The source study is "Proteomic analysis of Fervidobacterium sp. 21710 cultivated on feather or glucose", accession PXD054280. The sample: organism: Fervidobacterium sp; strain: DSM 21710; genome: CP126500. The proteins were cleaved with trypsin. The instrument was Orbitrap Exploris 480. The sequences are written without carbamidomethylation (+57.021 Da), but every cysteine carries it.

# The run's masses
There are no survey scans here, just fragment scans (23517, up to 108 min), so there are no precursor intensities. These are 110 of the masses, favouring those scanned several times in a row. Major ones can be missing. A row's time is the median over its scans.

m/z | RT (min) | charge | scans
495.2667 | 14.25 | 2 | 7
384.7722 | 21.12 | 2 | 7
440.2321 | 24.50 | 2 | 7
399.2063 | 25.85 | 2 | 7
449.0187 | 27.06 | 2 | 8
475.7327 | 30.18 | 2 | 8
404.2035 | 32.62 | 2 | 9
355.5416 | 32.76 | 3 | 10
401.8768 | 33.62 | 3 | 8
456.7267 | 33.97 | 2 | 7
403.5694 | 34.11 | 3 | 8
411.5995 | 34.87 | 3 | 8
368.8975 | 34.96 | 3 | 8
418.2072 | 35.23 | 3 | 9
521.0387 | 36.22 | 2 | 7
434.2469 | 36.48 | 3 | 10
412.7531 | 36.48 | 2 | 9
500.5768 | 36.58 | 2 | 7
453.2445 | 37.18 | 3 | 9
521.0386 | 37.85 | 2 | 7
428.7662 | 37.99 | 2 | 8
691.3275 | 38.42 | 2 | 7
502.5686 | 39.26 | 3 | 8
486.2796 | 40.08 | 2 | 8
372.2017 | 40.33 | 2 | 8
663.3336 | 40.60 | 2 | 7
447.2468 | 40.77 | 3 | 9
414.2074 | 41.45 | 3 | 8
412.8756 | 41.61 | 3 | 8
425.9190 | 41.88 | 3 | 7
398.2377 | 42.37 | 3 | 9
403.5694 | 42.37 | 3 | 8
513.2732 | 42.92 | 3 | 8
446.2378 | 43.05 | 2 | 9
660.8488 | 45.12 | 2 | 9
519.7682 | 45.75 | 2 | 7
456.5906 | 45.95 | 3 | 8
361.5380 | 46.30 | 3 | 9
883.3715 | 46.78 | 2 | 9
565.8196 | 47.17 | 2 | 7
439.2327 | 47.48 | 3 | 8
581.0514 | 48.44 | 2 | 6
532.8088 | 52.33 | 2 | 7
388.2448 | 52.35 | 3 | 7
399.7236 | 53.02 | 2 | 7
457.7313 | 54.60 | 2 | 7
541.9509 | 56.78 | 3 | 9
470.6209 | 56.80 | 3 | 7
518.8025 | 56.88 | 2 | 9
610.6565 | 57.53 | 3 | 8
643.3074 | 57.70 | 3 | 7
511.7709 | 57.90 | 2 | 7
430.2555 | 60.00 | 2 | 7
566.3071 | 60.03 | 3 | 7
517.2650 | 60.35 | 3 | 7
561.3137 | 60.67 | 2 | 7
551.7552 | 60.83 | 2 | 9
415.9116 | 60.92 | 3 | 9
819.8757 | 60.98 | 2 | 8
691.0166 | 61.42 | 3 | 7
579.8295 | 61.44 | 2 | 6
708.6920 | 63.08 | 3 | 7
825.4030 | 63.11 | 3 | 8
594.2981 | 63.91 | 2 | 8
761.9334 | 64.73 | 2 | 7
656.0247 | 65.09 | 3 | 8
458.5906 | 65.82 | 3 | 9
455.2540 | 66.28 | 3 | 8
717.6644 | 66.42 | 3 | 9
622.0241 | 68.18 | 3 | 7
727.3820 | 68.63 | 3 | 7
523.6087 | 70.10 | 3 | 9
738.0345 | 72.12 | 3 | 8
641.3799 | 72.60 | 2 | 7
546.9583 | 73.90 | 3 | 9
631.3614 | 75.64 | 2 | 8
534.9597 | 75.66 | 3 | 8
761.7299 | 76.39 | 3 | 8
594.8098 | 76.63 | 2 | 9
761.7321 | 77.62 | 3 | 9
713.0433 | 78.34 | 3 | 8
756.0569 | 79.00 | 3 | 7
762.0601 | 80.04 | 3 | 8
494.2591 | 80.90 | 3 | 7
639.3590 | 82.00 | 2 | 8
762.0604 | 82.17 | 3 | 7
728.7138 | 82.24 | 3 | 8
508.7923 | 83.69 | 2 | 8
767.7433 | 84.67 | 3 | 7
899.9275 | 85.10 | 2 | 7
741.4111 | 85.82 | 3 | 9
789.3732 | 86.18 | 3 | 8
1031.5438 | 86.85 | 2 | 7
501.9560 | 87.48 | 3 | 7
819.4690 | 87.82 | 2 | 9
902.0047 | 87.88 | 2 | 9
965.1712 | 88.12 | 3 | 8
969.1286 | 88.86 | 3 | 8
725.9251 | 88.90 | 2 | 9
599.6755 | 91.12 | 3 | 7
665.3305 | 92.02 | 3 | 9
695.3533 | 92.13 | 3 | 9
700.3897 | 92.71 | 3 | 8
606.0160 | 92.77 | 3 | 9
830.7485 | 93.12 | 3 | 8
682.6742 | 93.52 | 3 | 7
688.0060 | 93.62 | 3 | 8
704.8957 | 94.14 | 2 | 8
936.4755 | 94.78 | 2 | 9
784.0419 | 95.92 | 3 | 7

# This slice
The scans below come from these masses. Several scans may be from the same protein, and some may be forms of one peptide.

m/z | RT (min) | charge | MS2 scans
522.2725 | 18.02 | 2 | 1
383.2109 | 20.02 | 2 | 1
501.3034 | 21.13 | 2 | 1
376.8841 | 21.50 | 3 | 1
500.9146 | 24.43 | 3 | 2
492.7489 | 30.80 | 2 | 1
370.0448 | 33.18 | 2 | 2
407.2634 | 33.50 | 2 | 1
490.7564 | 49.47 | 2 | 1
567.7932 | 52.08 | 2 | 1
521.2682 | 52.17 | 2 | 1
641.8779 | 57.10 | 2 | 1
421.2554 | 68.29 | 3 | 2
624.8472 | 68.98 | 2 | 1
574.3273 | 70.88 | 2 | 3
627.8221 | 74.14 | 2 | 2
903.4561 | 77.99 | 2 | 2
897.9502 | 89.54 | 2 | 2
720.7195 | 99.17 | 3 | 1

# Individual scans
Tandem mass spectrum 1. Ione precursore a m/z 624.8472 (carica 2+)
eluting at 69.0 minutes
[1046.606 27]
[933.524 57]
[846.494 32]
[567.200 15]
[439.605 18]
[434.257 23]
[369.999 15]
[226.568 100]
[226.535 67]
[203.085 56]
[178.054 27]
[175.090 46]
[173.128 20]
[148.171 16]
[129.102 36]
Peak labels:
  933.524 y9
  203.085 b2
  175.090 a2
  129.102 y1-H2O
  846.494 y8
  1046.606 y10
  434.257 y4
Suggested sequence: MALSGELLSTVK (prob. 75%); else MALSGELISTVK (prob. 15%)
Mass alone cannot separate the I and L versions.
From: Uncharacterized protein (ENT78_08200, A0A7V4KEA2, Fervidobacterium pennivorans)

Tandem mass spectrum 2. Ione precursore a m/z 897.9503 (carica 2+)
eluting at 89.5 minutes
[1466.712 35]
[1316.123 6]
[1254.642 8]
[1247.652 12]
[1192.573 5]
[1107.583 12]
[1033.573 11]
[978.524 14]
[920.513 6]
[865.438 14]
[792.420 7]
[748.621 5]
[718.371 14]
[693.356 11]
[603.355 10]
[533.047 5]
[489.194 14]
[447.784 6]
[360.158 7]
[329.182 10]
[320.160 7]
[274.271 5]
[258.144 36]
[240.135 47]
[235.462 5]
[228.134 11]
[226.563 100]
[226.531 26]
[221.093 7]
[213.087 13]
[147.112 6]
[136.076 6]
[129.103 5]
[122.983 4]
Peak labels:
  240.135 b3-H2O
  258.144 b3
  1466.712 y12
  865.438 y7
  978.524 y8
  489.194 int. PDFE
  718.371 y6
  213.087 int. PD
  1107.583 y9
  228.134 int. NL
  603.355 y5
  329.182 b4
  1254.642 y10
  360.158 int. PDF
  147.112 y1
  129.103 y1-H2O
Suggested sequence: GSIAPDFELFDTNLQK (prob. 99%)
From: Alkyl hydroperoxide reductase (ENT72_08335, A0A172T262, Fervidobacterium pennivorans)
Probable second peptide in the scan: YGVQVDVIQVNFGDIK (2+, m/z 897.48): b2 221.093, b3 320.160, y6 693.356, y7 792.420, y9 1033.573

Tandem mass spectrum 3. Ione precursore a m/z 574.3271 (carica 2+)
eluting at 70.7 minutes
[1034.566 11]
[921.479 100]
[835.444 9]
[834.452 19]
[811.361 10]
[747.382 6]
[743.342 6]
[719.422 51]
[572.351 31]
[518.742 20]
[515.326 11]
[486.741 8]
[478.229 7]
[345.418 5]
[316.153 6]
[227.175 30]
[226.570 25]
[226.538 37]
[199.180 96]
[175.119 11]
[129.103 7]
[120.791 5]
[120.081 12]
Peak labels:
  921.479 y9
  199.180 a2
  719.422 y7
  572.351 y6
  227.175 b2
  834.452 y8
  120.081 immonium F
  175.119 y1
  1034.566 y10
  515.326 y5
  316.153 int. LSD
Suggested sequence: LLSDFGGIVAR (prob. 99%)
From: Alkyl hydroperoxide reductase (ENT72_08335, A0A172T262, Fervidobacterium pennivorans)

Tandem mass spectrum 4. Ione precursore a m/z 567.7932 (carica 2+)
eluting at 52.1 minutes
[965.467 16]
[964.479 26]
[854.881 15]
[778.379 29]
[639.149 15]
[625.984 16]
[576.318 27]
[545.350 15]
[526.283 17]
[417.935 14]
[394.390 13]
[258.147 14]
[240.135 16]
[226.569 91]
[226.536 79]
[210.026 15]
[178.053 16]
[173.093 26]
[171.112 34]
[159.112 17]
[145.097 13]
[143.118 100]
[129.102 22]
Peak labels:
  143.118 a2
  171.112 b2
  778.379 y7
  576.318 y5
  964.479 y9
  129.102 y1-H2O
  240.135 b3-H2O
  258.147 b3
Suggested sequence: GISVDSPFANK (prob. 85%); else another sequence or form (prob. 15%)
From: Alkyl hydroperoxide reductase (ENT72_08335, A0A172T262, Fervidobacterium pennivorans)

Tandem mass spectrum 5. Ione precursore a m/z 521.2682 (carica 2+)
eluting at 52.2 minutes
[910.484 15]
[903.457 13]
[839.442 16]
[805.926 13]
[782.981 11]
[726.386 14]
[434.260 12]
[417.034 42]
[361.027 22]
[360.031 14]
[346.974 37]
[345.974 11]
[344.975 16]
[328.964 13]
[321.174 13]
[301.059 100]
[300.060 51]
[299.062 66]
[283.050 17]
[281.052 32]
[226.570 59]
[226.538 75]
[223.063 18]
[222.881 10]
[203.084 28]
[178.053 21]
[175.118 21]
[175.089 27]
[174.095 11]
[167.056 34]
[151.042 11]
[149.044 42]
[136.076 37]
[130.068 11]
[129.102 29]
Peak labels:
  136.076 immonium Y
  129.102 y1-H2O
  203.084 b2
  175.089 a2
  839.442 y7
  910.484 y8
  321.174 y3
  434.260 y4
Suggested sequence: MALYELSSK (prob. 75%); else another sequence or form (prob. 25%)
From: Uncharacterized protein (ENT78_08200, A0A7V4KEA2, Fervidobacterium pennivorans), if the peptide is right

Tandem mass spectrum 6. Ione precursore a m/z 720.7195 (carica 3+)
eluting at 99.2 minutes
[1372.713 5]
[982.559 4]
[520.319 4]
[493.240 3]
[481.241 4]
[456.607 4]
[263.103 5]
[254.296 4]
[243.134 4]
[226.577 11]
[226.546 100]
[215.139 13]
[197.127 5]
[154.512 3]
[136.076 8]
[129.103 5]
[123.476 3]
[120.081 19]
Peak labels: no ion series assigned
Suggested sequence: no reliable match

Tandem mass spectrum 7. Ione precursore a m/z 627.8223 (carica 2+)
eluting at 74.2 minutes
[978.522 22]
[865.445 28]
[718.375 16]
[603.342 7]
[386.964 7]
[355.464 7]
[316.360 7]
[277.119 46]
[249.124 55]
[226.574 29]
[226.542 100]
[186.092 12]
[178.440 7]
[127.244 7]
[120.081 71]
Relative to scan 2, the neutral mass is about 540.26 Da lighter. Recurring here: that scan's y5, y6, y7 and y8.
Peak labels:
  120.081 immonium F
  249.124 a2
  277.119 b2
  865.445 y7
  978.522 y8
  718.375 y6
  603.342 y5
Suggested sequence: FELFDTNLQK (prob. 90%)
From: Alkyl hydroperoxide reductase (ENT72_08335, A0A172T262, Fervidobacterium pennivorans)

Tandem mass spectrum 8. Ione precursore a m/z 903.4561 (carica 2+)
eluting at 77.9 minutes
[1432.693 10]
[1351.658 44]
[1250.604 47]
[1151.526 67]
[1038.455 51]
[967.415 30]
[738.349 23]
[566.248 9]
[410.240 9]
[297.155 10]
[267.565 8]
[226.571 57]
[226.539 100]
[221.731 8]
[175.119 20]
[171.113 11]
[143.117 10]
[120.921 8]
Peak labels:
  1151.526 y10
  1038.455 y9
  1250.604 y11
  1351.658 y12
  967.415 y8
  738.349 y6
  175.119 y1
  171.113 b2
  143.117 a2
  566.248 y4
Suggested sequence: GIGNLTVIANDTAFEDR (prob. 99%)
From: Branched-chain amino acid dehydrogenase (ENL60_02425, A0A832IL45, Fervidobacterium pennivorans)

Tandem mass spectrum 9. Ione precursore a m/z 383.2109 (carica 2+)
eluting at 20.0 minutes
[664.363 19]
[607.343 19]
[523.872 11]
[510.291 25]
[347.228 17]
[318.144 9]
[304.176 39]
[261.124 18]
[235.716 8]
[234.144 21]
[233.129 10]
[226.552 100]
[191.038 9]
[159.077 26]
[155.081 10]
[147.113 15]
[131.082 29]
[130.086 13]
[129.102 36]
Peak labels:
  304.176 y5 2+
  129.102 y1-H2O
  131.082 a2
  159.077 b2
  510.291 y4
  234.144 y2
  664.363 y6
  607.343 y5
  261.124 int. PY
  347.228 y3
  147.113 y1
  130.086 y1-NH3
  155.081 int. GP
  233.129 int. PY-CO
  318.144 int. GPY
Suggested sequence: TGPYLSK (prob. 99%)
From: Uncharacterized protein (ENT78_08200, A0A7V4KEA2, Fervidobacterium pennivorans)

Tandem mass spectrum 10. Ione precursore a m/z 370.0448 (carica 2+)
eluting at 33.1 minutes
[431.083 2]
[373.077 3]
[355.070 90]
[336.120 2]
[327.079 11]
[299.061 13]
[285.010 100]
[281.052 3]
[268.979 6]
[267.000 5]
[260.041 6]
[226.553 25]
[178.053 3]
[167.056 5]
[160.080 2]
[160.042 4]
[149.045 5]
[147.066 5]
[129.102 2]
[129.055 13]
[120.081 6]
Peak labels: no ion series assigned
Suggested sequence: unknown

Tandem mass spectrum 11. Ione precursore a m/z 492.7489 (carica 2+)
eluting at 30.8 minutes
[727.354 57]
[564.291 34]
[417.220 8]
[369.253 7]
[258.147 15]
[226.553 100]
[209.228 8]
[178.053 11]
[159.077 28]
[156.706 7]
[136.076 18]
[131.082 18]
Peak labels:
  727.354 y6
  564.291 y5
  159.077 b2
  131.082 a2
  136.076 immonium Y
  258.147 b3
  417.220 y4
Suggested sequence: SAVYFANGR (prob. 99%)
From: Phosphate butyryltransferase (JM64_07595, A0A172T4D3, Fervidobacterium pennivorans)

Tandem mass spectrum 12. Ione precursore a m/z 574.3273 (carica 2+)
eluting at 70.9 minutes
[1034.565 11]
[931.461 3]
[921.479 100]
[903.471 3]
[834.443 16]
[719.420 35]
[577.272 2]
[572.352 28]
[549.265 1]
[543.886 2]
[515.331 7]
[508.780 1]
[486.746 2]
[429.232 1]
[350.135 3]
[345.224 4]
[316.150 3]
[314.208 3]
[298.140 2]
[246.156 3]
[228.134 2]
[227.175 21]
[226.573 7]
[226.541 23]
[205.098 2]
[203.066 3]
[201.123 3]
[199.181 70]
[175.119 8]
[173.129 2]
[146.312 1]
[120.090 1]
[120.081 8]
Same precursor as scan 3 and at about the same time. Shared peaks include scan 3's b2, y1, y5, y6, y7, y8, y9 and y10.
Peak labels:
  921.479 y9
  199.181 a2
  719.420 y7
  572.352 y6
  227.175 b2
  834.443 y8
  1034.565 y10
  175.119 y1
  120.081 immonium F
  515.331 y5
  345.224 y3
  316.150 int. LSD
  903.471 y9-H2O
  350.135 int. SDF
  246.156 y2
  201.123 int. LS
  314.208 b3
  203.066 int. SD
  173.129 int. LS-CO
  205.098 int. FG
  298.140 int. LSD-H2O
  228.134 int. GGI
  508.780 y10-H2O 2+
  429.232 b4
Suggested sequence: LLSDFGGIVAR (prob. 99%)
From: Alkyl hydroperoxide reductase (ENT72_08335, A0A172T262, Fervidobacterium pennivorans)

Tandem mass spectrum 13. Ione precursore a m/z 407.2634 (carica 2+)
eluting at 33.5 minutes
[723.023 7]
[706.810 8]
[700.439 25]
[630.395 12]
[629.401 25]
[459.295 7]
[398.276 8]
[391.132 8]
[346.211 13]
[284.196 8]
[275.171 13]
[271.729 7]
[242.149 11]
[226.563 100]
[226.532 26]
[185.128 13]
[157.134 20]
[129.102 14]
Peak labels:
  700.439 y8
  629.401 y7
  157.134 a2
  129.102 y1-H2O
  185.128 b2
  275.171 y3
  346.211 y4
  242.149 b3
  284.196 int. GII
  459.295 y5
Suggested sequence: IAGIIAGAK (prob. 99%)
From: Phosphate butyryltransferase (JM64_07595, A0A172T4D3, Fervidobacterium pennivorans)

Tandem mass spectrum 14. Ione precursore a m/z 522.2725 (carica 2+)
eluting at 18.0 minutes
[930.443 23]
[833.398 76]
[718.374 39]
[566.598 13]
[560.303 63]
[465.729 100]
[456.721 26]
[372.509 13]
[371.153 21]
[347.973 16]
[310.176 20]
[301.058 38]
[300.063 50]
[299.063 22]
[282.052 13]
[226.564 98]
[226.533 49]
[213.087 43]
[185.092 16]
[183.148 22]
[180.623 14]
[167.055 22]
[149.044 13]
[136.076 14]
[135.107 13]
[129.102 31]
Peak labels:
  465.729 y9 2+
  833.398 y8
  560.303 y5
  213.087 int. PD
  718.374 y7
  129.102 y1-H2O
  456.721 y9-H2O 2+
  930.443 y9
  183.148 a2
  371.153 int. PDGT
  185.092 int. PD-CO
Suggested sequence: LPDGTPTQSK (prob. 90%)
From: 3-keto-5-aminohexanoate cleavage protein (ENT78_09180, A0A7V4KEV8, Fervidobacterium pennivorans)

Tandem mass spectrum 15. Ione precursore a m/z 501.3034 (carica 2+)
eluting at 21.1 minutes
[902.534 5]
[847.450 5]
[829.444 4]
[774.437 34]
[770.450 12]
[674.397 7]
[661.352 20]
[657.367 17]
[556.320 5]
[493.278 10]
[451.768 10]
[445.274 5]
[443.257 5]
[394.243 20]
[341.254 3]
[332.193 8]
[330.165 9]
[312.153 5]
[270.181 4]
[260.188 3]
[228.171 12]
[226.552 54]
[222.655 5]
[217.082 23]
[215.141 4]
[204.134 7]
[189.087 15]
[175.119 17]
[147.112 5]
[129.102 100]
Peak labels:
  129.102 y1-H2O
  774.437 y7
  661.352 y6
  228.171 b2
  451.768 y8 2+
  330.165 int. LSE
  332.193 y3
  204.134 y2
  312.153 int. LSE-H2O
  902.534 y8
  147.112 y1
  443.257 y8-NH3 2+
  445.274 y4
  341.254 b3
Suggested sequence: VKLSEIQGK (prob. 99%)
From: Alkyl hydroperoxide reductase (ENT72_08335, A0A172T262, Fervidobacterium pennivorans)

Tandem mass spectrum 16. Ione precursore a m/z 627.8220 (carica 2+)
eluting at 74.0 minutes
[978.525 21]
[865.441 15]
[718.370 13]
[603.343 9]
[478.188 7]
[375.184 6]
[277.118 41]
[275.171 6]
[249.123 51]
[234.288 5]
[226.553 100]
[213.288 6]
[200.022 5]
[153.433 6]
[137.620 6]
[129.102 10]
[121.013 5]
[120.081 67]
Same precursor as scan 7 and at about the same time. Shared peaks include scan 7's b2, y5, y6, y7 and y8.
Peak labels:
  120.081 immonium F
  249.123 a2
  277.118 b2
  978.525 y8
  865.441 y7
  718.370 y6
  129.102 y1-H2O
  603.343 y5
  275.171 y2
Suggested sequence: FELFDTNLQK (prob. 99%)
From: Alkyl hydroperoxide reductase (ENT72_08335, A0A172T262, Fervidobacterium pennivorans)

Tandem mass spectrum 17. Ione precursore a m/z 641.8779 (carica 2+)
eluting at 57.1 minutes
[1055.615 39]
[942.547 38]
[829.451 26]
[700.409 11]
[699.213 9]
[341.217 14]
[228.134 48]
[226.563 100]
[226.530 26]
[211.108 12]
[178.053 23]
Peak labels:
  228.134 b2
  1055.615 y10
  829.451 y8
  341.217 b3
  211.108 b2-NH3
  700.409 y7
Suggested sequence: VQIIENAVAVAR (prob. 90%)
From: Phosphate butyryltransferase (JM64_07595, A0A172T4D3, Fervidobacterium pennivorans)

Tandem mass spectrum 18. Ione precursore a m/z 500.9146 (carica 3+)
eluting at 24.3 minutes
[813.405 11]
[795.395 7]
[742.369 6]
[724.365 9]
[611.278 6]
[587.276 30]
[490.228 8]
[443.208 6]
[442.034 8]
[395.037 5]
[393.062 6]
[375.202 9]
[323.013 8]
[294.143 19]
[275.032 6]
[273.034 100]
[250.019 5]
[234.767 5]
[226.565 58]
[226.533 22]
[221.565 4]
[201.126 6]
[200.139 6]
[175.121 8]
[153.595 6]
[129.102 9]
Peak labels:
  587.276 y5
  294.143 y5 2+
  813.405 b7
  375.202 y3
  724.365 b6-H2O
  490.228 y4
  175.121 y1
  795.395 b7-H2O
  611.278 b5-H2O
  742.369 b6
  201.126 a2
Suggested sequence: EVDREIATPDEAR (prob. 99%)
From: 3-keto-5-aminohexanoate cleavage protein (ENT78_09180, A0A7V4KEV8, Fervidobacterium pennivorans)

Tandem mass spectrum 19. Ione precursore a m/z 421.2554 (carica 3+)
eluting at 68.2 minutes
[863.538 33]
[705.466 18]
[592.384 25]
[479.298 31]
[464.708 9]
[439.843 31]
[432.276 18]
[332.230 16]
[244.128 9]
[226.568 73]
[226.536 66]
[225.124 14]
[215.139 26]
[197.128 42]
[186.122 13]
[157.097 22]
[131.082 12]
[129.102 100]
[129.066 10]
Peak labels:
  129.102 y1-H2O
  863.538 y8
  479.298 y4
  215.139 a2
  592.384 y5
  705.466 y6
  432.276 y8 2+
  332.230 y3
  225.124 b2-H2O
  244.128 int. GVS
Suggested sequence: ELGVSAILFGKK (prob. 90%)
From: a variant or close relative of Phosphate butyryltransferase (JM64_07595, A0A172T4D3, Fervidobacterium pennivorans)

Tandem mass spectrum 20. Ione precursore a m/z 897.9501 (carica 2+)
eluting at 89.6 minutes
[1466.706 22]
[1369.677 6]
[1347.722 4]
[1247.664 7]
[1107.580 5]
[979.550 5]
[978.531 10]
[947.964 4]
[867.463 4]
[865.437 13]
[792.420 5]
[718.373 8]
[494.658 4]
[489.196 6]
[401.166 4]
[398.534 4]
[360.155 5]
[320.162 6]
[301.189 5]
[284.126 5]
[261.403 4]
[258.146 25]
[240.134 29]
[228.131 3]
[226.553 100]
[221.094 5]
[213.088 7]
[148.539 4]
The same precursor as scan 2 and at about the same time. Shared peaks include that scan's b3, y6, y7, y8, y9 and y12.
Peak labels:
  240.134 b3-H2O
  258.146 b3
  1466.706 y12
  865.437 y7
  978.531 y8
  718.373 y6
  489.196 int. PDFE
  1369.677 y11
  360.155 int. PDF
  1107.580 y9
  284.126 int. APD
Suggested sequence: GSIAPDFELFDTNLQK (prob. 90%)
From: Alkyl hydroperoxide reductase (ENT72_08335, A0A172T262, Fervidobacterium pennivorans)

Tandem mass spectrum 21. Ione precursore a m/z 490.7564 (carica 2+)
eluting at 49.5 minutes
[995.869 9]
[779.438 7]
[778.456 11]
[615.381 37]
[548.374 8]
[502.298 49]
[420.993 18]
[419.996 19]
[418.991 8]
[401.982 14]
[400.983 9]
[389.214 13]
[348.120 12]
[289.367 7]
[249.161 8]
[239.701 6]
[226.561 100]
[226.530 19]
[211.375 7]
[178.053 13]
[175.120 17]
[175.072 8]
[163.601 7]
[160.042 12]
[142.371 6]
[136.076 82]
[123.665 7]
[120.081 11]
Peak labels:
  136.076 immonium Y
  502.298 y4
  615.381 y5
  175.120 y1
  389.214 y3
  348.120 b3-H2O
  175.072 a2
Suggested sequence: DSYIIVDR (prob. 99%)
From: Uncharacterized protein (ENT78_08200, A0A7V4KEA2, Fervidobacterium pennivorans)

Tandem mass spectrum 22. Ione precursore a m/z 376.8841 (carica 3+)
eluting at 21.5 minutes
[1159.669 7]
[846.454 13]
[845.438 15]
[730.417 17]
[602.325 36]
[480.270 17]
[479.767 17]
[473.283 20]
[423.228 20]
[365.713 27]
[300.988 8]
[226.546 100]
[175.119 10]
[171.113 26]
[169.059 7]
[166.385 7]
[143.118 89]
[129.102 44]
Peak labels:
  143.118 a2
  602.325 y5
  365.713 y6 2+
  171.113 b2
  473.283 y4
  423.228 y7 2+
  480.270 y8 2+ 13C
  479.767 y8 2+
  730.417 y6
  845.438 y7
  175.119 y1
Suggested sequence: AVLDKEQGLR (prob. 99%)
From: Phosphate butyryltransferase (JM64_07595, A0A172T4D3, Fervidobacterium pennivorans)

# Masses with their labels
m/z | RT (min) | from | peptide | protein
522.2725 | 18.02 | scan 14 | LPDGTPTQSK | 3-keto-5-aminohexanoate cleavage protein (A0A7V4KEV8)
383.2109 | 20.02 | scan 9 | TGPYLSK | Uncharacterized protein (A0A7V4KEA2)
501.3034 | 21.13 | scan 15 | VKLSEIQGK | Alkyl hydroperoxide reductase (A0A172T262)
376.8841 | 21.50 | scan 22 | AVLDKEQGLR | Phosphate butyryltransferase (A0A172T4D3)
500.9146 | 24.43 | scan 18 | EVDREIATPDEAR | 3-keto-5-aminohexanoate cleavage protein (A0A7V4KEV8)
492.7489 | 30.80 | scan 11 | SAVYFANGR | Phosphate butyryltransferase (A0A172T4D3)
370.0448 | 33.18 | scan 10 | unknown | -
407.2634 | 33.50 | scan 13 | IAGIIAGAK | Phosphate butyryltransferase (A0A172T4D3)
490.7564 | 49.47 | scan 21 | DSYIIVDR | Uncharacterized protein (A0A7V4KEA2)
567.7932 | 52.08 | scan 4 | GISVDSPFANK | Alkyl hydroperoxide reductase (A0A172T262)
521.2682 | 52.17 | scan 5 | MALYELSSK (uncertain) | Uncharacterized protein (A0A7V4KEA2), if the peptide is right
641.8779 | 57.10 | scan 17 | VQIIENAVAVAR | Phosphate butyryltransferase (A0A172T4D3)
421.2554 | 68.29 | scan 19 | ELGVSAILFGKK | a variant or close relative of Phosphate butyryltransferase (A0A172T4D3)
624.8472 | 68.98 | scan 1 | MALSGELLSTVK (I or L uncertain) | Uncharacterized protein (A0A7V4KEA2)
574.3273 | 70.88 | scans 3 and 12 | LLSDFGGIVAR | Alkyl hydroperoxide reductase (A0A172T262)
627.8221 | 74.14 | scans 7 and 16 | FELFDTNLQK | Alkyl hydroperoxide reductase (A0A172T262)
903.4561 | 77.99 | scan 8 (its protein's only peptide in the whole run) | GIGNLTVIANDTAFEDR | Branched-chain amino acid dehydrogenase (A0A832IL45) (rests on one peptide)
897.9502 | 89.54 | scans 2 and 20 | GSIAPDFELFDTNLQK | Alkyl hydroperoxide reductase (A0A172T262)
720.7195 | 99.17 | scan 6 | unknown | -

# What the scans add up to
- Scans 1, 9 and 21: 3 peptides of Uncharacterized protein (ENT78_08200, A0A7V4KEA2, Fervidobacterium pennivorans). These scans cover residues 103-129 of its 346 residues. Scan 5 may belong here too.
- Scans 2, 3, 4, 7, 12, 15, 16 and 20: 5 peptides of Alkyl hydroperoxide reductase (ENT72_08335, A0A172T262, Fervidobacterium pennivorans). These scans cover residues 5-29, 66-76 and 88-98 of its 150 residues.
- Scans 11, 13, 17, 19 and 22: 5 peptides of Phosphate butyryltransferase (JM64_07595, A0A172T4D3, Fervidobacterium pennivorans) or of its close relatives.
- Scans 14 and 18: 2 peptides of 3-keto-5-aminohexanoate cleavage protein (ENT78_09180, A0A7V4KEV8, Fervidobacterium pennivorans). These scans cover residues 51-60 and 252-264 of its 272 residues.